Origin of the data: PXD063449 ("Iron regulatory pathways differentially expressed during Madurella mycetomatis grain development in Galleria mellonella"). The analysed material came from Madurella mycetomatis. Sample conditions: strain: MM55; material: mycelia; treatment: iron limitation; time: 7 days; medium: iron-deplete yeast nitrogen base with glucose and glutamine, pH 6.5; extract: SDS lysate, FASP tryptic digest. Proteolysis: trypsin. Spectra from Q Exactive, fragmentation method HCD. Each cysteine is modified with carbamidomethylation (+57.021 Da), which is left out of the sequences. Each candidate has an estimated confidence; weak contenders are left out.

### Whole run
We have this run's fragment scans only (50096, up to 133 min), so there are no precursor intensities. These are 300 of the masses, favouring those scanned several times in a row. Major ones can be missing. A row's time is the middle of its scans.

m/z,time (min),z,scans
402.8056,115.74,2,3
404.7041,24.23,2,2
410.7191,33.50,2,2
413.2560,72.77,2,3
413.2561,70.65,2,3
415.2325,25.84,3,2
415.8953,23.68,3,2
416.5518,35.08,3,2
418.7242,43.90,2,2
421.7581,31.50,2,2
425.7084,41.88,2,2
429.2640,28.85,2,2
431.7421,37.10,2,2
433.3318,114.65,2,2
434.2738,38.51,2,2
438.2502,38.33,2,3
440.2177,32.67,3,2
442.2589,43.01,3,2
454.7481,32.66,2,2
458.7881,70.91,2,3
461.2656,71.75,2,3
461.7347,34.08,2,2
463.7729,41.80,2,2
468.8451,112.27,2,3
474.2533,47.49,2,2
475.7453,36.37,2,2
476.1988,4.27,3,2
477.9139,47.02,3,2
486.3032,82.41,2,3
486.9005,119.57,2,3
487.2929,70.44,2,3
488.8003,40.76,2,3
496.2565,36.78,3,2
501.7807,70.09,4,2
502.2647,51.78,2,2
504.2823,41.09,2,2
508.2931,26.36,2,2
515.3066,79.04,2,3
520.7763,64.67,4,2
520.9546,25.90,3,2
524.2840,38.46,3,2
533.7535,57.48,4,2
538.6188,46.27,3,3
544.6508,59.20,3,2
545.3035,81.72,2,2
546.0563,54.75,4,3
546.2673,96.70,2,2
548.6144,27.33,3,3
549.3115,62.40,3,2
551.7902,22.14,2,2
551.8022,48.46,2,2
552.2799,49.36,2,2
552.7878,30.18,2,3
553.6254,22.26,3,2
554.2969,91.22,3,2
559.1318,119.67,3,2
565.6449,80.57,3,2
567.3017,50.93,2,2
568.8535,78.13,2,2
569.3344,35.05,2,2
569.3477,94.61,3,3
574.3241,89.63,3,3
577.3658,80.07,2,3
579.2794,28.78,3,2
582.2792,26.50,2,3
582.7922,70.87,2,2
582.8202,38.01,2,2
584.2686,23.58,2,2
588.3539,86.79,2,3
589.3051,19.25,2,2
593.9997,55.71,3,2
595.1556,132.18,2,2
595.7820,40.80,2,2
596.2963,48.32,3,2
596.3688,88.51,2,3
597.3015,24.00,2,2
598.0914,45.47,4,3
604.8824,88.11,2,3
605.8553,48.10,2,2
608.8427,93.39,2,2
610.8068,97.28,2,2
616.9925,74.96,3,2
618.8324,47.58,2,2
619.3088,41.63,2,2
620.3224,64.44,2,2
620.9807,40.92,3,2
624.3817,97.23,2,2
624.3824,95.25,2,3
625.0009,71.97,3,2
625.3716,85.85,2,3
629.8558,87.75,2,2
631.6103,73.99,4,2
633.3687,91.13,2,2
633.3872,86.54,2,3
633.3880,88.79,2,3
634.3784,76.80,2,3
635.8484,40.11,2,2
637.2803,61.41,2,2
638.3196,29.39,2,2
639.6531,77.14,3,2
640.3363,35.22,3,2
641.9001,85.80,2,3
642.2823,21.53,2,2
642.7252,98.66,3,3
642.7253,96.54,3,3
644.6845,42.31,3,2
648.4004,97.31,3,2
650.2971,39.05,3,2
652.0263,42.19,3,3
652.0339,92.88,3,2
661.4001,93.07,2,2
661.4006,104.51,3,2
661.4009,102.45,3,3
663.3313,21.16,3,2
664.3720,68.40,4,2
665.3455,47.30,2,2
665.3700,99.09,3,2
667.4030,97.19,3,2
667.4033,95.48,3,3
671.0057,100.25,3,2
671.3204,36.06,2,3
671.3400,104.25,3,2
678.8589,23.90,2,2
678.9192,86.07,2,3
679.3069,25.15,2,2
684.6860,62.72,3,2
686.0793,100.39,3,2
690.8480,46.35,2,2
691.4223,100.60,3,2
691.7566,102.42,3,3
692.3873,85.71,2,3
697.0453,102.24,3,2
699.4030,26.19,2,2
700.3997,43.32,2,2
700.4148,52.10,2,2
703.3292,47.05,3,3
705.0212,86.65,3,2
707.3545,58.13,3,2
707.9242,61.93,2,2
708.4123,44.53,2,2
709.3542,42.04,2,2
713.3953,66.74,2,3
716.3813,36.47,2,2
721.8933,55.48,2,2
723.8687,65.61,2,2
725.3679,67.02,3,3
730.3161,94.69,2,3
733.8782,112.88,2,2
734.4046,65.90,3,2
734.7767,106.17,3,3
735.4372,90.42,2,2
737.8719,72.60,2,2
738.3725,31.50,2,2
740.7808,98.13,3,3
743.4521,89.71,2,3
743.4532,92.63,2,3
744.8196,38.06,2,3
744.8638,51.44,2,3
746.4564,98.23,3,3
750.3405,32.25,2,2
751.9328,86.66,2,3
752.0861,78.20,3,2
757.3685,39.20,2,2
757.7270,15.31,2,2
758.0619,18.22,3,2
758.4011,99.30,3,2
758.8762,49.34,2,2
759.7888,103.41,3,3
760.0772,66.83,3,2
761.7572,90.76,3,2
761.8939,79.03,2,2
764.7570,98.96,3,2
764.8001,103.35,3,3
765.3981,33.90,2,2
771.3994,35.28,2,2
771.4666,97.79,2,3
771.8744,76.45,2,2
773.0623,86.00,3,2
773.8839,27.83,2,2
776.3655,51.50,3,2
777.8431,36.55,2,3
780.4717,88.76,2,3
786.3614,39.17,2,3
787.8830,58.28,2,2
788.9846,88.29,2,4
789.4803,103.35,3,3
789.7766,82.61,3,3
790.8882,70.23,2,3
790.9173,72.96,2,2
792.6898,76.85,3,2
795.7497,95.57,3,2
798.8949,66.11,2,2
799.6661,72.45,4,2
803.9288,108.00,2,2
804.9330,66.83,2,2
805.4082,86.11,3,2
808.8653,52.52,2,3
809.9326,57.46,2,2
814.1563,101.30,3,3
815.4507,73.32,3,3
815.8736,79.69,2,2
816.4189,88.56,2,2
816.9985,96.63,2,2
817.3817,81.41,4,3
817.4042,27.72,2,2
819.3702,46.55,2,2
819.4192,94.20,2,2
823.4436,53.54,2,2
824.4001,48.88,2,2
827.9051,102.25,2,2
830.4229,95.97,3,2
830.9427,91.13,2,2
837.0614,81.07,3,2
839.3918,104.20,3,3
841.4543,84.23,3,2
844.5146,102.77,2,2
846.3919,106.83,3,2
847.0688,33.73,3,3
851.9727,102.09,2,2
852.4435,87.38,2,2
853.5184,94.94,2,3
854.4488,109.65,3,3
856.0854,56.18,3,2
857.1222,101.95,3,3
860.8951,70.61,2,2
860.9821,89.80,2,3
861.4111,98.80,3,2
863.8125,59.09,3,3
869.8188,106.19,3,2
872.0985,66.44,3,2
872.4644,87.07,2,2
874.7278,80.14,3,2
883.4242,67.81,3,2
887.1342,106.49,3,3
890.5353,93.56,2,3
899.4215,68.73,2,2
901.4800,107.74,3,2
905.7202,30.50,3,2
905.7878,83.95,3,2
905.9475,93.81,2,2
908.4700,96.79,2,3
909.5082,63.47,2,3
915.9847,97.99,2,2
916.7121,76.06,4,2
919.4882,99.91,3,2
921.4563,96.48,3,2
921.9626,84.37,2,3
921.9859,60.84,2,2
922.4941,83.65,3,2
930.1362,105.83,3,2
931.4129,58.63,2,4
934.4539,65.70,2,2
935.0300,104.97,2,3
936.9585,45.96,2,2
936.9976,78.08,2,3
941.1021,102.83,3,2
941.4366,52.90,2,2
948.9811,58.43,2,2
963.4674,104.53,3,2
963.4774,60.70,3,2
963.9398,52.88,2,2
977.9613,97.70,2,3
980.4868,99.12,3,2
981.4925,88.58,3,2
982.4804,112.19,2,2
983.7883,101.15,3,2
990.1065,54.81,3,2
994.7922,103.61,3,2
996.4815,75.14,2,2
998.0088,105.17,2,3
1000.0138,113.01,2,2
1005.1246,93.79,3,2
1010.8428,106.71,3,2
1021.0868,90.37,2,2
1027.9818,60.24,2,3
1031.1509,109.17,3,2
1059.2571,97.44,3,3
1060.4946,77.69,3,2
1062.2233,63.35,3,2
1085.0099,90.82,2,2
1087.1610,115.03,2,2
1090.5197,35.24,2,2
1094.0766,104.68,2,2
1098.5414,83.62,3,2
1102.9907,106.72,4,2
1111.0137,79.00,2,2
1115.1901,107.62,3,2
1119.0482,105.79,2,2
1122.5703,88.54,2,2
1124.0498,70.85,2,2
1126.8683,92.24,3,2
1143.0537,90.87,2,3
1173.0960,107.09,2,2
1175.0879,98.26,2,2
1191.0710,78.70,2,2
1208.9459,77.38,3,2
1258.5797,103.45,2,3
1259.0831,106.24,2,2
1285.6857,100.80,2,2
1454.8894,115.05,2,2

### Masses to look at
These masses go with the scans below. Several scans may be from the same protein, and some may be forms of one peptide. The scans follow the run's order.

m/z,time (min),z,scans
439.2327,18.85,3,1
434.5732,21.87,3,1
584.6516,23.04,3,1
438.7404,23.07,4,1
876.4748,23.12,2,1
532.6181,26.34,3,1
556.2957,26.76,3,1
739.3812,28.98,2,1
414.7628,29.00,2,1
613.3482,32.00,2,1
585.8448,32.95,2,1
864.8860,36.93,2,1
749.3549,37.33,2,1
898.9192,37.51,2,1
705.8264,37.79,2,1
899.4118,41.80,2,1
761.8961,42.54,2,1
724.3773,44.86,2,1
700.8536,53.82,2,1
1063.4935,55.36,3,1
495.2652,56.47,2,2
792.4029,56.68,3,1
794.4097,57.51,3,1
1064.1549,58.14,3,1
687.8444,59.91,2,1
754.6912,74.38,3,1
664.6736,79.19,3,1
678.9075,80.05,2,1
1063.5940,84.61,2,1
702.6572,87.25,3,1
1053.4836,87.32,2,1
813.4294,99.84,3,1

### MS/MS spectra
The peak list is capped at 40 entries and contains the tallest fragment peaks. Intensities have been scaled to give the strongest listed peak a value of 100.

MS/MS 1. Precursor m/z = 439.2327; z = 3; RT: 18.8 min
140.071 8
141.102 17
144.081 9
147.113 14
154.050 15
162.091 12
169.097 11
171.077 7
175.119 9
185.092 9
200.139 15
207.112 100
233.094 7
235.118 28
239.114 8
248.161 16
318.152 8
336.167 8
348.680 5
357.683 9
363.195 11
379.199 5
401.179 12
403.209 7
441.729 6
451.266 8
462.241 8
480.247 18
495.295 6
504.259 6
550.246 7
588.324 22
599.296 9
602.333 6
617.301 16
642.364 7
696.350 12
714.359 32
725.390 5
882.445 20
Match: SFAKPAPHTMTK
Chance of being right: 0.99
Other contenders: none in contention
From: Cytochrome c oxidase polypeptide V (MMYC01_208968, A0A175VWF9)
Identified fragments:
  147.113 y(1)
  248.161 y(2)
  379.199 y(3)
  480.247 y(4)
  617.301 y(5)
  714.359 y(6)
  357.683 y(6)++
  882.445 y(8)
  441.729 y(8)++
  602.333 b(6)
  462.241 y(4)-H2O
  599.296 y(5)-H2O
  696.350 y(6)-H2O
  348.680 y(6)-H2O++
  207.112 a(2)
  141.102 PA-CO internal
  169.097 PA internal
  200.139 AK internal
  233.094 TM internal
  235.118 PH internal
  239.114 HT internal
  336.167 PHT internal
  403.209 PAPH internal
  504.259 PAPHT internal

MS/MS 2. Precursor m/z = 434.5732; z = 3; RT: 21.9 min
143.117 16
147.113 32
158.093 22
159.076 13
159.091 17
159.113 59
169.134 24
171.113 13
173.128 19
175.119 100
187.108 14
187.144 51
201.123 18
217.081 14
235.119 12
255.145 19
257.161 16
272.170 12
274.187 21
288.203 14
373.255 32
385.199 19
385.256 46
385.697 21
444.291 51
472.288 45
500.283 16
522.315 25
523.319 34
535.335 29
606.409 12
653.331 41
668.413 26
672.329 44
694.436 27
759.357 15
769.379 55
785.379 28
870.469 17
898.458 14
Match: GEIKSEDVAVVR
Chance of being right: 0.90
Other contenders: none in contention
From: Heat shock protein 78, mitochondrial (MMYC01_203000, A0A175W7R9)
Identified fragments:
  175.119 y(1)
  274.187 y(2)
  373.255 y(3)
  444.291 y(4)
  759.357 b(7)
  158.093 y(1)-NH3
  257.161 y(2)-NH3
  159.076 a(2)

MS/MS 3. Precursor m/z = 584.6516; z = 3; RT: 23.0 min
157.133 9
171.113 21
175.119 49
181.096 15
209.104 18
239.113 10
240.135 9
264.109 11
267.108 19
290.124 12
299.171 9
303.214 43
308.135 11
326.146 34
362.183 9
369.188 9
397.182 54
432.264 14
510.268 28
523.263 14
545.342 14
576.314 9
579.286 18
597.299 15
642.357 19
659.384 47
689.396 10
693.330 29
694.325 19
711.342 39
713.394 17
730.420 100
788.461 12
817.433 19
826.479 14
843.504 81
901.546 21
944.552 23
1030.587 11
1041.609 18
Match: STHAISNPTLANIEKR
Chance of being right: 0.99
Other contenders: none in contention
From: Cytochrome c oxidase polypeptide V (MMYC01_208968, A0A175VWF9)
Identified fragments:
  175.119 y(1)
  303.214 y(2)
  545.342 y(4)
  659.384 y(5)
  730.420 y(6)
  843.504 y(7)
  944.552 y(8)
  1041.609 y(9)
  326.146 b(3)
  397.182 b(4)
  510.268 b(5)
  597.299 b(6)
  711.342 b(7)
  642.357 y(5)-NH3
  713.394 y(6)-NH3
  826.479 y(7)-NH3
  308.135 b(3)-H2O
  579.286 b(6)-H2O
  693.330 b(7)-H2O
  369.188 a(4)
  209.104 HA internal
  239.113 TH internal
  299.171 LAN internal

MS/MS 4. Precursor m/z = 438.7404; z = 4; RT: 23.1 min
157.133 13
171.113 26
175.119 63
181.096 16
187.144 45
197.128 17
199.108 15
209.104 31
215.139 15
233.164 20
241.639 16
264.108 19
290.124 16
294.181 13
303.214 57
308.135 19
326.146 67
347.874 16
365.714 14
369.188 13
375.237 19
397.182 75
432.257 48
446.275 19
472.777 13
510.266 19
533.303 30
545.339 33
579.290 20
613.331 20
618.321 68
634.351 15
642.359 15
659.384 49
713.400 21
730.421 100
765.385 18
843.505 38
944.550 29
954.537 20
Same neutral mass as scan 3, in a different charge state and at about the same time. Shared peaks include scan 3's b(5), y(1), y(2), y(4), y(5), y(6), y(7) and y(8).
Match: STHAISNPTLANIEKR
Chance of being right: 0.99
Other contenders: none in contention
From: Cytochrome c oxidase polypeptide V (MMYC01_208968, A0A175VWF9)
Identified fragments:
  175.119 y(1)
  303.214 y(2)
  432.257 y(3)
  545.339 y(4)
  659.384 y(5)
  730.421 y(6)
  365.714 y(6)++
  843.505 y(7)
  944.550 y(8)
  472.777 y(8)++
  347.874 y(9)+++
  326.146 b(3)
  397.182 b(4)
  510.266 b(5)
  642.359 y(5)-NH3
  713.400 y(6)-NH3
  613.331 y(11)-NH3++
  308.135 b(3)-H2O
  579.290 b(6)-H2O
  369.188 a(4)
  171.113 PT-CO internal
  181.096 PT-H2O internal
  187.144 TL-CO internal
  197.128 TL-H2O internal
  199.108 PT internal
  209.104 HA internal
  215.139 TL internal

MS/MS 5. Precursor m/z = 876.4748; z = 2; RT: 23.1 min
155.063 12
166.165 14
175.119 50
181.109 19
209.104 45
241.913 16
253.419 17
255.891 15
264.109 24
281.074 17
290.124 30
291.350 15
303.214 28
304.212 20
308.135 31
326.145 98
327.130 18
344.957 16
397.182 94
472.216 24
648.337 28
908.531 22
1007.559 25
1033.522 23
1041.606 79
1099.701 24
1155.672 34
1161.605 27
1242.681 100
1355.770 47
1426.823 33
Same neutral mass as scan 3, at another charge and at about the same time. The peaks in common include scan 3's b(3), b(4), y(1), y(2) and y(9).
Match: STHAISNPTLANIEKR
Chance of being right: 0.90
Other contenders: none in contention
From: Cytochrome c oxidase polypeptide V (MMYC01_208968, A0A175VWF9)
Identified fragments:
  175.119 y(1)
  303.214 y(2)
  1041.606 y(9)
  1242.681 y(11)
  1355.770 y(12)
  326.145 b(3)
  397.182 b(4)
  308.135 b(3)-H2O
  181.109 HA-CO internal
  209.104 HA internal

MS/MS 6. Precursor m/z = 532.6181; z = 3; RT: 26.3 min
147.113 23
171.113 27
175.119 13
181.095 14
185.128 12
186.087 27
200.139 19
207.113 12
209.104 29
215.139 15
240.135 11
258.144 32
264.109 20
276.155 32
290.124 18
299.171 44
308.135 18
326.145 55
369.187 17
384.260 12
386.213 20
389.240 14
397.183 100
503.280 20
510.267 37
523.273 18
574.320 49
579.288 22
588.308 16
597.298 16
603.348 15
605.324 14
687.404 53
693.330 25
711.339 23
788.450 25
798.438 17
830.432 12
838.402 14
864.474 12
Compared with scan 4, this peptide measures about 156.10 Da lighter. Recurring here: scan 4's b(3), b(4) and b(5). Moved by the same mass: that scan's y(2) to 147.113 (y(1) here), y(3) to 276.155 (y(2) here), y(4) to 389.240 (y(3) here), y(5) to 503.280 (y(4) here), y(6) to 574.320 (y(5) here).
Match: STHAISNPTLANIEK
Chance of being right: 0.99
Other contenders: none in contention
From: Cytochrome c oxidase polypeptide V (MMYC01_208968, A0A175VWF9)
Identified fragments:
  147.113 y(1)
  276.155 y(2)
  389.240 y(3)
  503.280 y(4)
  574.320 y(5)
  687.404 y(6)
  788.450 y(7)
  326.145 b(3)
  397.183 b(4)
  510.267 b(5)
  597.298 b(6)
  711.339 b(7)
  258.144 y(2)-H2O
  386.213 y(7)-NH3++
  308.135 b(3)-H2O
  579.288 b(6)-H2O
  693.330 b(7)-H2O
  369.187 a(4)
  185.128 AI internal
  186.087 AN internal
  209.104 HA internal
  215.139 TL internal
  299.171 LAN internal

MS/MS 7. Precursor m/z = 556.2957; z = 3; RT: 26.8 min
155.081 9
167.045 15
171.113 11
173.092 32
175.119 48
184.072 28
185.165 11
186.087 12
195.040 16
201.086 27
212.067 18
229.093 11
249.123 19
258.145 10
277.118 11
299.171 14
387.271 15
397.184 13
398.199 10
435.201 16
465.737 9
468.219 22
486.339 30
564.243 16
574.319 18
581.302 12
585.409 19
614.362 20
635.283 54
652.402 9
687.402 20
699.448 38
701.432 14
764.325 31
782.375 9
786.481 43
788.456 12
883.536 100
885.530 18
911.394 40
Against scan 6, this peptide measures about 71.03 Da heavier. Recurring here: scan 6's y(5), y(6) and y(7). Shifted by that mass: that scan's b(3) to 397.184 (b(4) here), b(4) to 468.219 (b(5) here), b(5) to 581.302 (b(6) here), b(7) to 782.375 (b(8) here).
Match: ASTHAISNPTLANIEK
Chance of being right: 0.90
Other contenders: none in contention
From: Cytochrome c oxidase polypeptide V (MMYC01_208968, A0A175VWF9)
Identified fragments:
  574.319 y(5)
  687.402 y(6)
  788.456 y(7)
  397.184 b(4)
  468.219 b(5)
  581.302 b(6)
  782.375 b(8)
  258.145 y(2)-H2O

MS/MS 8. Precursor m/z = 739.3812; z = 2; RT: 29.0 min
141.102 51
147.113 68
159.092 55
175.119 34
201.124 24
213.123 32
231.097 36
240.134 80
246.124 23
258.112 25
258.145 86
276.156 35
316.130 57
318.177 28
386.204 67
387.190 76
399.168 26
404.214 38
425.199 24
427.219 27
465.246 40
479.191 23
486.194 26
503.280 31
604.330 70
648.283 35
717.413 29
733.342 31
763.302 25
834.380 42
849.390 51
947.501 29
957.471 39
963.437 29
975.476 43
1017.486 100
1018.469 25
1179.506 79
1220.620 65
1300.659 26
Match: KESWTELTVQEK
Chance of being right: 0.99
Other contenders: none in contention
From: Cytochrome c oxidase polypeptide V (MMYC01_208968, A0A175VWF9)
Identified fragments:
  147.113 y(1)
  276.156 y(2)
  404.214 y(3)
  503.280 y(4)
  604.330 y(5)
  717.413 y(6)
  947.501 y(8)
  1220.620 y(10)
  258.145 b(2)
  975.476 b(8)
  386.204 y(3)-H2O
  387.190 y(3)-NH3
  465.246 y(8)-H2O++
  240.134 b(2)-H2O
  957.471 b(8)-H2O
  201.124 TV internal
  231.097 TE internal
  159.092 immonium W

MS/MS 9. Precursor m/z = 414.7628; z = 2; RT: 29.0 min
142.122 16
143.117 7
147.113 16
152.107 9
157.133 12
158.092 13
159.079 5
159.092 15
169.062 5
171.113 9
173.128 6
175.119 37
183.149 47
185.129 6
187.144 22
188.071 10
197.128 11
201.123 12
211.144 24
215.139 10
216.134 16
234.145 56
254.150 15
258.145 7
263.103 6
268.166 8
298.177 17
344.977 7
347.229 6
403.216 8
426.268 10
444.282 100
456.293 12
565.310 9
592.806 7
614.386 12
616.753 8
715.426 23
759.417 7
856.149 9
Match: ITGIPISK
Chance of being right: 0.99
Other contenders: none in contention
From: Heat shock protein 78, mitochondrial (MMYC01_203000, A0A175W7R9)
Identified fragments:
  147.113 y(1)
  234.145 y(2)
  347.229 y(3)
  444.282 y(4)
  614.386 y(6)
  215.139 b(2)
  216.134 y(2)-H2O
  426.268 y(4)-H2O
  197.128 b(2)-H2O
  254.150 b(3)-H2O
  187.144 a(2)
  143.117 GI-CO internal
  171.113 GI internal
  173.128 IS-CO internal
  183.149 IP-CO internal
  201.123 IS internal
  211.144 IP internal
  268.166 GIP internal
  298.177 PIS internal

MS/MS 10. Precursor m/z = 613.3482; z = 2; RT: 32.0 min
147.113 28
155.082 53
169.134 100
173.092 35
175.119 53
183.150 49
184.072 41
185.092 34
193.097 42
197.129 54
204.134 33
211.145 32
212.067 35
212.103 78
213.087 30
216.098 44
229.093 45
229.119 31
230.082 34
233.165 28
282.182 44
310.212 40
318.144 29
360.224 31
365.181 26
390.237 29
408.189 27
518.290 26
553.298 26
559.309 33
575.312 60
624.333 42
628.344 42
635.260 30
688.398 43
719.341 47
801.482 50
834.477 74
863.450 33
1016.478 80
Match: NNPVLIGSAGVGK
Chance of being right: 0.99
Other contenders: none in contention
From: Heat shock protein 78, mitochondrial (MMYC01_203000, A0A175W7R9)
Identified fragments:
  147.113 y(1)
  204.134 y(2)
  360.224 y(4)
  518.290 y(6)
  575.312 y(7)
  688.398 y(8)
  801.482 y(9)
  229.093 b(2)
  212.067 b(2)-NH3
  408.189 b(4)-NH3
  216.098 GSA internal
  310.212 PVL internal

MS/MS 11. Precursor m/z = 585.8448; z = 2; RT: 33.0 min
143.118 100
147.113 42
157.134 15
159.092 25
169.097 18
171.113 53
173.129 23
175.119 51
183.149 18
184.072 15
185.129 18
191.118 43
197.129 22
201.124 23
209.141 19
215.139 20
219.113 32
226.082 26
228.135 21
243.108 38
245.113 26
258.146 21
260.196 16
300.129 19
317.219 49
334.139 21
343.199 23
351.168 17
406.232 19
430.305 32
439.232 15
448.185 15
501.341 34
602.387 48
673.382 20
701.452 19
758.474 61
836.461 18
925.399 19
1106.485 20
Match: AVNQGVTALGIK
Chance of being right: 0.99
Other contenders: none in contention
From: Proteasome subunit alpha type (MMYC01_202357, A0A175W860)
Identified fragments:
  147.113 y(1)
  260.196 y(2)
  317.219 y(3)
  430.305 y(4)
  501.341 y(5)
  602.387 y(6)
  701.452 y(7)
  758.474 y(8)
  171.113 b(2)
  836.461 b(9)-H2O
  143.118 a(2)
  157.134 AL-CO internal
  173.129 VT-CO internal
  185.129 AL internal
  201.124 VT internal
  243.108 NQ internal
  258.146 GVT internal
  300.129 NQG internal
  343.199 TALG internal

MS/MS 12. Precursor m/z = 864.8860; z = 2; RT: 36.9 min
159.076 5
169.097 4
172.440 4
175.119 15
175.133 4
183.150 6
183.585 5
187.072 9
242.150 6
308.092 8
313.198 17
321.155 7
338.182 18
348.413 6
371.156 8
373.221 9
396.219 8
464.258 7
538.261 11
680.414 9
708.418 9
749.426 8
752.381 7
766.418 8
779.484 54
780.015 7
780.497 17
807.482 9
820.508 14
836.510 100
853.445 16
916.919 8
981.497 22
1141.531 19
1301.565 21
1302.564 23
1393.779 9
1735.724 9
Match: GELQCCGATTLAEYR
Chance of being right: 0.99
Other contenders: none in contention
From: Heat shock protein 78, mitochondrial (MMYC01_203000, A0A175W7R9)
Identified fragments:
  175.119 y(1)
  338.182 y(2)
  538.261 y(4)
  853.445 y(7)
  981.497 y(9)
  1141.531 y(10)
  1301.565 y(11)
  187.072 b(2)
  321.155 y(2)-NH3
  159.076 a(2)
  1302.564 y(11) 13C

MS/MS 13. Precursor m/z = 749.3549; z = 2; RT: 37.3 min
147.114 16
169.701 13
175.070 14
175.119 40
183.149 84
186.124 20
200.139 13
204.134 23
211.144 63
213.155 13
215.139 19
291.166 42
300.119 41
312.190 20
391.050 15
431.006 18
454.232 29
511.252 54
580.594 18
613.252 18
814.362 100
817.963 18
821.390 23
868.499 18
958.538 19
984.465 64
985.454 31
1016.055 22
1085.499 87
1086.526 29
Match: SDPLTGISSEGYSGK
Chance of being right: 0.99
Other contenders: none in contention
From: Cytochrome c oxidase polypeptide V (MMYC01_208968, A0A175VWF9)
Identified fragments:
  147.114 y(1)
  204.134 y(2)
  291.166 y(3)
  454.232 y(4)
  511.252 y(5)
  814.362 y(8)
  984.465 y(10)
  1085.499 y(11)
  300.119 b(3)
  186.124 y(2)-H2O
  175.070 a(2)
  183.149 PL-CO internal
  211.144 PL internal
  215.139 LT internal
  312.190 PLT internal

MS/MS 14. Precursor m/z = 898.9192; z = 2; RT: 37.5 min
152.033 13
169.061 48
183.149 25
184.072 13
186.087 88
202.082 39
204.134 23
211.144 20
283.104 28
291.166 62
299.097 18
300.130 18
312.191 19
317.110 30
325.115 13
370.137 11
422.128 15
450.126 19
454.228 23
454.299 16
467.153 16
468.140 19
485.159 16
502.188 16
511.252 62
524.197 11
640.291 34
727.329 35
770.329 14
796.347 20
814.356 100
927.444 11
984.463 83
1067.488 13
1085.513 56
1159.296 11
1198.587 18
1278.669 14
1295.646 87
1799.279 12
Compared with scan 13, the neutral mass is about 299.13 Da heavier. The peaks in common include that scan's y(2), y(3), y(4), y(5), y(8), y(10) and y(11).
Match: GQNSDPLTGISSEGYSGK
Chance of being right: 0.99
Other contenders: none in contention
From: Cytochrome c oxidase polypeptide V (MMYC01_208968, A0A175VWF9)
Identified fragments:
  204.134 y(2)
  291.166 y(3)
  454.228 y(4)
  511.252 y(5)
  640.291 y(6)
  727.329 y(7)
  814.356 y(8)
  927.444 y(9)
  984.463 y(10)
  1085.513 y(11)
  1198.587 y(12)
  1295.646 y(13)
  186.087 b(2)
  300.130 b(3)
  502.188 b(5)
  1067.488 y(11)-H2O
  169.061 b(2)-NH3
  283.104 b(3)-NH3
  370.137 b(4)-NH3
  485.159 b(5)-NH3
  796.347 b(8)-NH3
  183.149 PL-CO internal
  184.072 NS-H2O internal
  202.082 NS internal
  211.144 PL internal
  299.097 NSD-H2O internal
  312.191 PLT internal
  317.110 NSD internal

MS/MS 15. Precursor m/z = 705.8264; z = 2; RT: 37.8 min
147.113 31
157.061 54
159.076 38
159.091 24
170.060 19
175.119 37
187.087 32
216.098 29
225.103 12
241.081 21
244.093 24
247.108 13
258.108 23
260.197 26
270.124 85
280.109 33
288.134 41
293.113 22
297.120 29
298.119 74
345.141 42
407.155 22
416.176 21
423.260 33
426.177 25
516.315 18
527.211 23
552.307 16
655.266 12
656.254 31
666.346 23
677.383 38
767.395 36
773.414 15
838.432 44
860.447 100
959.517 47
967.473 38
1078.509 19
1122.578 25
Match: EWQEATNEYLK
Chance of being right: 0.90
Other contenders: none in contention
From: Cytochrome c oxidase polypeptide V (MMYC01_208968, A0A175VWF9)
Identified fragments:
  147.113 y(1)
  260.197 y(2)
  423.260 y(3)
  552.307 y(4)
  666.346 y(5)
  767.395 y(6)
  838.432 y(7)
  967.473 y(8)
  1078.509 y(9)-NH3
  298.119 b(2)-H2O
  426.177 b(3)-H2O
  288.134 a(2)
  345.141 TNE internal
  407.155 NEY internal
  416.176 EATN internal
  159.091 immonium W
Likely also present: TGEYVSQELIDR (2+), giving b(2) 159.076, y(1) 175.119, y(4) 516.315, y(6) 773.414, y(7) 860.447, y(8) 959.517, y(9) 1122.578

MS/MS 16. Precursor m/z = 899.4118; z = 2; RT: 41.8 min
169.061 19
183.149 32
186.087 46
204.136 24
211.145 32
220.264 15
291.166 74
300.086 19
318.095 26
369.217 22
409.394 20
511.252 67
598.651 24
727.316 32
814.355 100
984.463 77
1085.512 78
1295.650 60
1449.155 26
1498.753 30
Compared with scan 14, the neutral mass is about 0.99 Da heavier. The peaks in common include that scan's b(2), y(2), y(3), y(5), y(11) and y(13).
Match: GQN(+0.98)SDPLTGISSEGYSGK
Chance of being right: 0.90
Other contenders: none in contention
From: Cytochrome c oxidase polypeptide V (MMYC01_208968, A0A175VWF9)
Identified fragments:
  204.136 y(2)
  291.166 y(3)
  511.252 y(5)
  1085.512 y(11)
  1295.650 y(13)
  186.087 b(2)
  814.355 b(8)
  984.463 b(10)
  169.061 b(2)-NH3
  183.149 PL-CO internal
  211.145 PL internal
  318.095 N(+0.98)SD internal

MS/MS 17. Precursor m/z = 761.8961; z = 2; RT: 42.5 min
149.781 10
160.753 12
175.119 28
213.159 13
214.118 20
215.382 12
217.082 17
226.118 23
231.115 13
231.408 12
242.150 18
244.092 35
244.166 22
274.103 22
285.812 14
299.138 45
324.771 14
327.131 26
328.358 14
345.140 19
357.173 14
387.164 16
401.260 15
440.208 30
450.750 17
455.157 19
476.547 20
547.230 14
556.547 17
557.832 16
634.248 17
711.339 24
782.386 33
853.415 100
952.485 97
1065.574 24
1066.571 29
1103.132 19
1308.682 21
Match: ITDGALVAAATYSNR
Chance of being right: 0.90
Other contenders: none in contention
From: Heat shock protein 78, mitochondrial (MMYC01_203000, A0A175W7R9)
Identified fragments:
  175.119 y(1)
  711.339 y(6)
  782.386 y(7)
  853.415 y(8)
  952.485 y(9)
  1065.574 y(10)
  440.208 b(5)-H2O
  214.118 AAA internal
  242.150 GAL internal
  244.092 DGA internal
  274.103 TDG internal
  345.140 TDGA internal
  1066.571 y(10) 13C

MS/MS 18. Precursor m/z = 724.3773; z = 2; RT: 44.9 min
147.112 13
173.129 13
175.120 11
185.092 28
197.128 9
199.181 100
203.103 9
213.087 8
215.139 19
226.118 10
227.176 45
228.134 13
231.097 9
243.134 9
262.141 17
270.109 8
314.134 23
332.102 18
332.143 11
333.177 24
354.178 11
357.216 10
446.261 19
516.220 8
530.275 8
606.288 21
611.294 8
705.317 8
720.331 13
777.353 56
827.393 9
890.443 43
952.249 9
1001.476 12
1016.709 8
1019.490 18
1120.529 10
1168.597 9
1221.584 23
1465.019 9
Match: LITTEIGNCLADK
Chance of being right: 0.99
Other contenders: none in contention
From: Heat shock protein 78, mitochondrial (MMYC01_203000, A0A175W7R9)
Identified fragments:
  147.112 y(1)
  262.141 y(2)
  333.177 y(3)
  446.261 y(4)
  606.288 y(5)
  720.331 y(6)
  777.353 y(7)
  890.443 y(8)
  1019.490 y(9)
  1120.529 y(10)
  1221.584 y(11)
  611.294 y(11)++
  227.176 b(2)
  1001.476 y(9)-H2O
  1168.597 b(11)-H2O
  199.181 a(2)
  185.092 TT-H2O internal
  197.128 IT-H2O internal
  203.103 TT internal
  213.087 TE-H2O internal
  215.139 IT internal
  231.097 TE internal
  243.134 EI internal
  314.134 TTE-H2O internal
  332.102 GNC internal
  332.143 TTE internal

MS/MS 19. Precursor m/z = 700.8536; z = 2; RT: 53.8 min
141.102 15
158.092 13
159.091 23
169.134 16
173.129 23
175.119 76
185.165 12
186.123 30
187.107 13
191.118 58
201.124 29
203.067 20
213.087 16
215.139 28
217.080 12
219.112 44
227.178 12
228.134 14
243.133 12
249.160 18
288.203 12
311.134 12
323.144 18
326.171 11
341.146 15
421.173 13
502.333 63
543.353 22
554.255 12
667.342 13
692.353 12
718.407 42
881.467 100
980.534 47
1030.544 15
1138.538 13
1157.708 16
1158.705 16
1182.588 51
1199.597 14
Match: FASDVYTDTILR
Chance of being right: 0.99
Other contenders: none in contention
From: Mitochondrial carnitine O-acetyltransferase (MMYC01_209659, A0A175VS83)
Identified fragments:
  175.119 y(1)
  288.203 y(2)
  502.333 y(4)
  718.407 y(6)
  881.467 y(7)
  980.534 y(8)
  1182.588 y(10)
  219.112 b(2)
  421.173 b(4)
  158.092 y(1)-NH3
  191.118 a(2)
  692.353 p-NH3++
  203.067 SD internal
  215.139 TI internal
  217.080 TD internal

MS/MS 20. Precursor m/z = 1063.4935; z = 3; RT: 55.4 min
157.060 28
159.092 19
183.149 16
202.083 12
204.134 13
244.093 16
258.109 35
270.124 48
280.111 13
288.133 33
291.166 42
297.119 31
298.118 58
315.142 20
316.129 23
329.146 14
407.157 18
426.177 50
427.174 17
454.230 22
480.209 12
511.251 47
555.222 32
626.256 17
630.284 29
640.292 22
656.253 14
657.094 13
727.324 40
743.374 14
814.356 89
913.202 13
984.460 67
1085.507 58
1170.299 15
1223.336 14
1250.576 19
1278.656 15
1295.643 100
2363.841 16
Against scan 14, this peptide measures about 1391.63 Da heavier. Recurring here: that scan's y(4), y(5), y(6), y(7), y(8), y(10), y(11) and y(13).
Match: EWQEATNEYLKGQNSDPLTGISSEGYSGK
Chance of being right: 0.90
Other contenders: none in contention
From: Cytochrome c oxidase polypeptide V (MMYC01_208968, A0A175VWF9)
Identified fragments:
  204.134 y(2)
  291.166 y(3)
  454.230 y(4)
  511.251 y(5)
  640.292 y(6)
  727.324 y(7)
  814.356 y(8)
  984.460 y(10)
  1085.507 y(11)
  1295.643 y(13)
  316.129 b(2)
  298.118 b(2)-H2O
  426.177 b(3)-H2O
  555.222 b(4)-H2O
  626.256 b(5)-H2O
  288.133 a(2)
  202.083 NS internal
  244.093 NE internal
  258.109 QE internal
  329.146 QEA internal
  407.157 NEY internal
  159.092 immonium W

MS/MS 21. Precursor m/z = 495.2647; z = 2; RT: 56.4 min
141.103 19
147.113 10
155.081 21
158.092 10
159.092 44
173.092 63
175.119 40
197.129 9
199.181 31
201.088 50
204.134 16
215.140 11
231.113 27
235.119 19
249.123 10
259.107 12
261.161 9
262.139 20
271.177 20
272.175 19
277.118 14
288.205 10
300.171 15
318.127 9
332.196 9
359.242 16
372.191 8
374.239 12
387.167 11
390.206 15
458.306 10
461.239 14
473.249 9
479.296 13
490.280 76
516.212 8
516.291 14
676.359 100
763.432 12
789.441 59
Match: AELWMALR
Chance of being right: 0.99
Other contenders: none in contention
From: Cytochrome c oxidase polypeptide V (MMYC01_208968, A0A175VWF9)
Identified fragments:
  175.119 y(1)
  288.205 y(2)
  359.242 y(3)
  490.280 y(4)
  676.359 y(5)
  789.441 y(6)
  201.088 b(2)
  158.092 y(1)-NH3
  271.177 y(2)-NH3
  473.249 y(4)-NH3
  173.092 a(2)
  272.175 LW-CO internal
  300.171 LW internal
  318.127 WM internal
  159.092 immonium W

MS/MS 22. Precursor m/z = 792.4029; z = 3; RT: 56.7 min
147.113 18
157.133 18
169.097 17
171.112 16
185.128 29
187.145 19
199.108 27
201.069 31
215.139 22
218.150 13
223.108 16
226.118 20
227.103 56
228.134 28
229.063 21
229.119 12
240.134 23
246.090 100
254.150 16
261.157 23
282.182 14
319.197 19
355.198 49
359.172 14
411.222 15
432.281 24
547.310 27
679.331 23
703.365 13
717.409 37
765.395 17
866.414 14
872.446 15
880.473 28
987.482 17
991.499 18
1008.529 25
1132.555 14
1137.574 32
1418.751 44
Match: MNLGGEPEKPALEQYGIDLTAK as its M+1 isotope
Chance of being right: 0.99
Other contenders: none in contention
From: Heat shock protein 78, mitochondrial (MMYC01_203000, A0A175W7R9)
Identified fragments:
  147.113 y(1)
  218.150 y(2)
  319.197 y(3)
  432.281 y(4)
  547.310 y(5)
  717.409 y(7)
  880.473 y(8)
  1008.529 y(9)
  1137.574 y(10)
  1418.751 y(13)
  246.090 b(2)
  359.172 b(3)
  991.499 y(9)-NH3
  229.063 b(2)-NH3
  157.133 AL-CO internal
  169.097 PA internal
  171.112 LG internal
  185.128 AL internal
  187.145 LT-CO internal
  199.108 EP-CO internal
  215.139 LT internal
  227.103 EP internal
  228.134 NL internal
  229.119 ID internal
  282.182 PAL internal
  355.198 PEK internal
  411.222 PALE internal

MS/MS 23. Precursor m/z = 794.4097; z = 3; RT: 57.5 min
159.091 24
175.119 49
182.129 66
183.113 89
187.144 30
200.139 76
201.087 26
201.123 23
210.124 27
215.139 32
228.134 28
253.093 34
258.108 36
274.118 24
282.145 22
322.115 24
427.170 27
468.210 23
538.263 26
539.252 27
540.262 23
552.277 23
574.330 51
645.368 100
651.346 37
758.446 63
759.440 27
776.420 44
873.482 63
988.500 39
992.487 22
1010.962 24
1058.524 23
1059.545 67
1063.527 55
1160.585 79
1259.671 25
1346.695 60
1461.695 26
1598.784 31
Match: QVAEGALIHDSVTADDIANVVSR as its M+1 isotope
Chance of being right: 0.99
Other contenders: none in contention
From: Heat shock protein 78, mitochondrial (MMYC01_203000, A0A175W7R9)
Identified fragments:
  175.119 y(1)
  574.330 y(5)
  645.368 y(6)
  758.446 y(7)
  873.482 y(8)
  988.500 y(9)
  1059.545 y(10)
  1160.585 y(11)
  1259.671 y(12)
  1346.695 y(13)
  1461.695 y(14)
  1598.784 y(15)
  228.134 b(2)
  210.124 b(2)-H2O
  282.145 b(3)-NH3
  468.210 b(5)-NH3
  538.263 b(6)-H2O
  539.252 b(6)-NH3
  651.346 b(7)-H2O
  552.277 b(11)-H2O++
  200.139 a(2)
  183.113 VT-H2O internal
  201.087 AE internal
  201.123 VT internal
  253.093 HD internal
  258.108 AEG internal

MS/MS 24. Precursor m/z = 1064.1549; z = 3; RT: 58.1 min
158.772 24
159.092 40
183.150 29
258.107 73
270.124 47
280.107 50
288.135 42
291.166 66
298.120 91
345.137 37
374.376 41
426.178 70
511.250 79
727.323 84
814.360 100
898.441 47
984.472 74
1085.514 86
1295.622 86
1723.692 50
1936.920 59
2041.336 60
Match: EWQEATNEYLKGQN(+0.98)SDPLTGISSEGYSGK as its M+1 isotope
Chance of being right: 0.25
Other contenders: EWQEATN(+0.98)EYLKGQNSDPLTGISSEGYSGK as its M+1 isotope 0.25; EWQEATNEYLKGQ(+0.98)NSDPLTGISSEGYSGK as its M+1 isotope 0.05; other 0.45
From: Cytochrome c oxidase polypeptide V (MMYC01_208968, A0A175VWF9), if the peptide is right
Identified fragments for the leading candidate:
  291.166 y(3)
  511.250 y(5)
  727.323 y(7)
  814.360 y(8)
  984.472 y(10)
  1085.514 y(11)
  298.120 b(2)-H2O
  426.178 b(3)-H2O
  288.135 a(2)
  258.107 QE internal
  159.092 immonium W

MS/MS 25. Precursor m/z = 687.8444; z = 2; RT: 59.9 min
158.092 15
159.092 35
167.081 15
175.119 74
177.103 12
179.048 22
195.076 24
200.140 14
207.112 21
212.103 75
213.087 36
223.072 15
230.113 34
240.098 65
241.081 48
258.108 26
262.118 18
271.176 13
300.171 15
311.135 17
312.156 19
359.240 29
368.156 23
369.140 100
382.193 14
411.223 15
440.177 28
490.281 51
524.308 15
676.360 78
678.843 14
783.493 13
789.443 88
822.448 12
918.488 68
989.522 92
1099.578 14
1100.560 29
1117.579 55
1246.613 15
Against scan 21, the neutral mass is about 385.16 Da heavier. Shared peaks include scan 21's y(1), y(3), y(4), y(5) and y(6).
Match: QEQAELWMALR
Chance of being right: 0.99
Other contenders: none in contention
From: Cytochrome c oxidase polypeptide V (MMYC01_208968, A0A175VWF9)
Identified fragments:
  175.119 y(1)
  359.240 y(3)
  490.281 y(4)
  676.360 y(5)
  789.443 y(6)
  918.488 y(7)
  989.522 y(8)
  1117.579 y(9)
  1246.613 y(10)
  258.108 b(2)
  158.092 y(1)-NH3
  271.176 y(2)-NH3
  1099.578 y(9)-H2O
  1100.560 y(9)-NH3
  240.098 b(2)-H2O
  241.081 b(2)-NH3
  368.156 b(3)-H2O
  369.140 b(3)-NH3
  440.177 b(4)-NH3
  230.113 a(2)
  678.843 p-H2O++
  300.171 LW internal
  159.092 immonium W

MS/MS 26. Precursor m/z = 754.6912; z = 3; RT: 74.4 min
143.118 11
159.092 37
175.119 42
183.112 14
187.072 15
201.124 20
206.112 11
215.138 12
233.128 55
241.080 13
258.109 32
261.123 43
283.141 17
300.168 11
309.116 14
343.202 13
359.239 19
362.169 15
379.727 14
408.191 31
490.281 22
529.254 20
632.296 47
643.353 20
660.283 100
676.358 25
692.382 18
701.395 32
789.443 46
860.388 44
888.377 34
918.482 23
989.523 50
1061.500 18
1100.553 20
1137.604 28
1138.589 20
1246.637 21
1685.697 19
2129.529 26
Compared with scan 25, the neutral mass is about 887.38 Da heavier. Shared peaks include scan 25's y(1), y(3), y(4), y(5), y(6), y(7), y(8) and y(10).
Match: RWEGMPMQEQAELWMALR
Chance of being right: 0.99
Other contenders: none in contention
From: Cytochrome c oxidase polypeptide V (MMYC01_208968, A0A175VWF9)
Identified fragments:
  175.119 y(1)
  359.239 y(3)
  490.281 y(4)
  676.358 y(5)
  789.443 y(6)
  918.482 y(7)
  989.523 y(8)
  1246.637 y(10)
  529.254 b(4)
  660.283 b(5)
  888.377 b(7)
  1100.553 y(9)-NH3
  632.296 a(5)
  860.388 a(7)
  187.072 EG internal
  258.109 QE internal
  300.168 LW internal
  159.092 immonium W

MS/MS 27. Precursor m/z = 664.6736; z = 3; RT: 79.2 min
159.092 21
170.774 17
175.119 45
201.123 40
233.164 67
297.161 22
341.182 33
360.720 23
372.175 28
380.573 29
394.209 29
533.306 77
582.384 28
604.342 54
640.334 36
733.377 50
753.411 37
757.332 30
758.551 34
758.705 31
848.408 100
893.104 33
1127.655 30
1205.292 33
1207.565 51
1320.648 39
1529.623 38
Match: FLPDKAIDLMDEAASSLR
Chance of being right: 0.90
Other contenders: none in contention
From: Heat shock protein 78, mitochondrial (MMYC01_203000, A0A175W7R9)
Identified fragments:
  175.119 y(1)
  533.306 y(5)
  604.342 y(6)
  733.377 y(7)
  848.408 y(8)
  1207.565 y(11)
  1320.648 y(12)
  233.164 a(2)
  201.123 SL internal
  341.182 PDK internal
  640.334 PDKAID internal

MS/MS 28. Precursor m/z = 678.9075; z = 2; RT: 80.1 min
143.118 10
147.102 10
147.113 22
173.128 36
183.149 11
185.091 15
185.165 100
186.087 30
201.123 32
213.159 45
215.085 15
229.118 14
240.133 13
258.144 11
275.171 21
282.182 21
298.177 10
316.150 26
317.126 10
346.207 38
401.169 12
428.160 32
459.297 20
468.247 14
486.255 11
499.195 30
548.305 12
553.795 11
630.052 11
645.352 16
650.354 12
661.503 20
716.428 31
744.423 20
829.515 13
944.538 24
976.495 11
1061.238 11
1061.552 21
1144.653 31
Match: VISLDLGSLIAGAK
Chance of being right: 0.99
Other contenders: none in contention
From: Heat shock protein 78, mitochondrial (MMYC01_203000, A0A175W7R9)
Identified fragments:
  147.113 y(1)
  275.171 y(3)
  346.207 y(4)
  716.428 y(8)
  829.515 y(9)
  944.538 y(10)
  1144.653 y(12)
  213.159 b(2)
  201.123 y(2)-NH3
  258.144 y(3)-NH3
  282.182 b(3)-H2O
  185.165 a(2)
  229.118 LD internal
  316.150 SLD internal

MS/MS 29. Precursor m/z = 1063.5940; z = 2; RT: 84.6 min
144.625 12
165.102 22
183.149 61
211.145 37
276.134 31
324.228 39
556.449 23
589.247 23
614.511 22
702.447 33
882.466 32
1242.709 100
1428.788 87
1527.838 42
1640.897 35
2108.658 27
Match: FQPILVGEPTVQDTISILR
Chance of being right: 0.90
Other contenders: none in contention
From: Heat shock protein 78, mitochondrial (MMYC01_203000, A0A175W7R9)
Identified fragments:
  702.447 y(6)
  1242.709 y(11)
  1428.788 y(13)
  1527.838 y(14)
  1640.897 y(15)
  276.134 b(2)
  183.149 PI-CO internal
  211.145 PI internal
  324.228 PIL internal

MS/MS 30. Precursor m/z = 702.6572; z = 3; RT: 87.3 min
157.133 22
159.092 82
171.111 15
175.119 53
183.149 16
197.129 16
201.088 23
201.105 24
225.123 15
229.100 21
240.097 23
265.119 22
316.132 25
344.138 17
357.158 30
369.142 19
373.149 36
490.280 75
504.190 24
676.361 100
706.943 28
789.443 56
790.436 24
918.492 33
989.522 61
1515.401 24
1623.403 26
Against scan 26, the neutral mass is about 156.10 Da lighter. The peaks in common include scan 26's y(1), y(4), y(5), y(6), y(7) and y(8). Shifted by that mass: that scan's b(4) to 373.149 (b(3) here), b(5) to 504.190 (b(4) here).
Match: WEGMPMQEQAELWMALR
Chance of being right: 0.99
Other contenders: none in contention
From: Cytochrome c oxidase polypeptide V (MMYC01_208968, A0A175VWF9)
Identified fragments:
  175.119 y(1)
  490.280 y(4)
  676.361 y(5)
  789.443 y(6)
  918.492 y(7)
  989.522 y(8)
  316.132 b(2)
  373.149 b(3)
  504.190 b(4)
  201.088 AE internal
  201.105 MP-CO internal
  229.100 MP internal
  357.158 PMQ internal
  159.092 immonium W

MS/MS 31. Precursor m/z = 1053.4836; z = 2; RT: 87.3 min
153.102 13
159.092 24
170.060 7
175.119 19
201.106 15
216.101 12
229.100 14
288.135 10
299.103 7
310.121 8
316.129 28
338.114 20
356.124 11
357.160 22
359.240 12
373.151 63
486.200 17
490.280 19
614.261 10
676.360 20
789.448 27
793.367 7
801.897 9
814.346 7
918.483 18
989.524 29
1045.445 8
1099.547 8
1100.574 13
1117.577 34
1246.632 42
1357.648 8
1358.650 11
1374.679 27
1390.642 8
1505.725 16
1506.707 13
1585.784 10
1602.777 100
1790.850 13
The same neutral mass as scan 30, in a different charge state and at about the same time. The peaks in common include that scan's b(2), b(3), y(1), y(4), y(5), y(6), y(7) and y(8).
Match: WEGMPMQEQAELWMALR
Chance of being right: 0.99
Other contenders: none in contention
From: Cytochrome c oxidase polypeptide V (MMYC01_208968, A0A175VWF9)
Identified fragments:
  175.119 y(1)
  359.240 y(3)
  490.280 y(4)
  676.360 y(5)
  789.448 y(6)
  918.483 y(7)
  989.524 y(8)
  1117.577 y(9)
  1246.632 y(10)
  1374.679 y(11)
  1505.725 y(12)
  1602.777 y(13)
  801.897 y(13)++
  1790.850 y(15)
  316.129 b(2)
  373.151 b(3)
  1357.648 y(11)-NH3
  288.135 a(2)
  201.106 MP-CO internal
  229.100 MP internal
  357.160 PMQ internal
  486.200 PMQE internal
  614.261 PMQEQ internal
  159.092 immonium W
  1358.650 y(11)-NH3 13C

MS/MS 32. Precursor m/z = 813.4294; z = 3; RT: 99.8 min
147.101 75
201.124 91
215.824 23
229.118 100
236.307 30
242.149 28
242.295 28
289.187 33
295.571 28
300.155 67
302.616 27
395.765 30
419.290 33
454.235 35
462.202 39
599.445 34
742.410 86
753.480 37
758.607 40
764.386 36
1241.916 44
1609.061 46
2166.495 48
Match: DIAINLQTIIDDAAQTPIQDAAK
Chance of being right: 0.60
Other contenders: other 0.40
From: Mitochondrial carnitine O-acetyltransferase (MMYC01_209659, A0A175VS83), if the peptide is right
Identified fragments:
  289.187 y(3)
  742.410 y(7)
  229.118 b(2)
  300.155 b(3)
  201.124 a(2)

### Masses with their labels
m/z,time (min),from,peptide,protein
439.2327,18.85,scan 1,SFAKPAPHTMTK,Cytochrome c oxidase polypeptide V (A0A175VWF9)
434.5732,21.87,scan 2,GEIKSEDVAVVR,"Heat shock protein 78, mitochondrial (A0A175W7R9)"
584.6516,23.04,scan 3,STHAISNPTLANIEKR,Cytochrome c oxidase polypeptide V (A0A175VWF9)
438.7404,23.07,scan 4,STHAISNPTLANIEKR,Cytochrome c oxidase polypeptide V (A0A175VWF9)
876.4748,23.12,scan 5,STHAISNPTLANIEKR,Cytochrome c oxidase polypeptide V (A0A175VWF9)
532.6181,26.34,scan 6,STHAISNPTLANIEK,Cytochrome c oxidase polypeptide V (A0A175VWF9)
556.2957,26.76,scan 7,ASTHAISNPTLANIEK,Cytochrome c oxidase polypeptide V (A0A175VWF9)
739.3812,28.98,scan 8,KESWTELTVQEK,Cytochrome c oxidase polypeptide V (A0A175VWF9)
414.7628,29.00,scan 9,ITGIPISK,"Heat shock protein 78, mitochondrial (A0A175W7R9)"
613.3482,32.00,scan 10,NNPVLIGSAGVGK,"Heat shock protein 78, mitochondrial (A0A175W7R9)"
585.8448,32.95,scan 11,AVNQGVTALGIK,Proteasome subunit alpha type (A0A175W860)
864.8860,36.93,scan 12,GELQCCGATTLAEYR,"Heat shock protein 78, mitochondrial (A0A175W7R9)"
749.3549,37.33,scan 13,SDPLTGISSEGYSGK,Cytochrome c oxidase polypeptide V (A0A175VWF9)
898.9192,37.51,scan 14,GQNSDPLTGISSEGYSGK,Cytochrome c oxidase polypeptide V (A0A175VWF9)
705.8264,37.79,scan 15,EWQEATNEYLK,Cytochrome c oxidase polypeptide V (A0A175VWF9)
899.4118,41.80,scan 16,GQN(+0.98)SDPLTGISSEGYSGK,Cytochrome c oxidase polypeptide V (A0A175VWF9)
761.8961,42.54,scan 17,ITDGALVAAATYSNR,"Heat shock protein 78, mitochondrial (A0A175W7R9)"
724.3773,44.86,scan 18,LITTEIGNCLADK,"Heat shock protein 78, mitochondrial (A0A175W7R9)"
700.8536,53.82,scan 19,FASDVYTDTILR,Mitochondrial carnitine O-acetyltransferase (A0A175VS83)
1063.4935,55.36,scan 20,EWQEATNEYLKGQNSDPLTGISSEGYSGK,Cytochrome c oxidase polypeptide V (A0A175VWF9)
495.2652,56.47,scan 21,AELWMALR,Cytochrome c oxidase polypeptide V (A0A175VWF9)
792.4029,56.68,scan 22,MNLGGEPEKPALEQYGIDLTAK as its M+1 isotope,"Heat shock protein 78, mitochondrial (A0A175W7R9)"
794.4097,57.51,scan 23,QVAEGALIHDSVTADDIANVVSR as its M+1 isotope,"Heat shock protein 78, mitochondrial (A0A175W7R9)"
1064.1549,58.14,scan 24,EWQEATNEYLKGQN(+0.98)SDPLTGISSEGYSGK as its M+1 isotope (only a guess),"Cytochrome c oxidase polypeptide V (A0A175VWF9), if the peptide is right"
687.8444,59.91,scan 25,QEQAELWMALR,Cytochrome c oxidase polypeptide V (A0A175VWF9)
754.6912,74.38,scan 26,RWEGMPMQEQAELWMALR,Cytochrome c oxidase polypeptide V (A0A175VWF9)
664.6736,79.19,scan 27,FLPDKAIDLMDEAASSLR,"Heat shock protein 78, mitochondrial (A0A175W7R9)"
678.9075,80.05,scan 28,VISLDLGSLIAGAK,"Heat shock protein 78, mitochondrial (A0A175W7R9)"
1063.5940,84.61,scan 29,FQPILVGEPTVQDTISILR,"Heat shock protein 78, mitochondrial (A0A175W7R9)"
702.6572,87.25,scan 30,WEGMPMQEQAELWMALR,Cytochrome c oxidase polypeptide V (A0A175VWF9)
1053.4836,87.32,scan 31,WEGMPMQEQAELWMALR,Cytochrome c oxidase polypeptide V (A0A175VWF9)
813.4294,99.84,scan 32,DIAINLQTIIDDAAQTPIQDAAK (uncertain),"Mitochondrial carnitine O-acetyltransferase (A0A175VS83), if the peptide is right"

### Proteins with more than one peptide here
- Scans 1, 3, 4, 5, 6, 7, 8, 13, 14, 15, 16, 20, 21, 25, 26, 30 and 31: 13 peptides of Cytochrome c oxidase polypeptide V (MMYC01_208968, A0A175VWF9). These scans cover residues 26-59, 63-74 and 119-159 of its 169 residues. Scan 24 may belong here too.
- Scans 2, 9, 10, 12, 17, 18, 22, 23, 27, 28 and 29: 11 peptides of Heat shock protein 78, mitochondrial (MMYC01_203000, A0A175W7R9). These scans cover residues 71-92, 121-133, 158-171, 227-241, 253-271, 285-299, 305-322, 440-470, 749-761 and 765-776 of its 789 residues.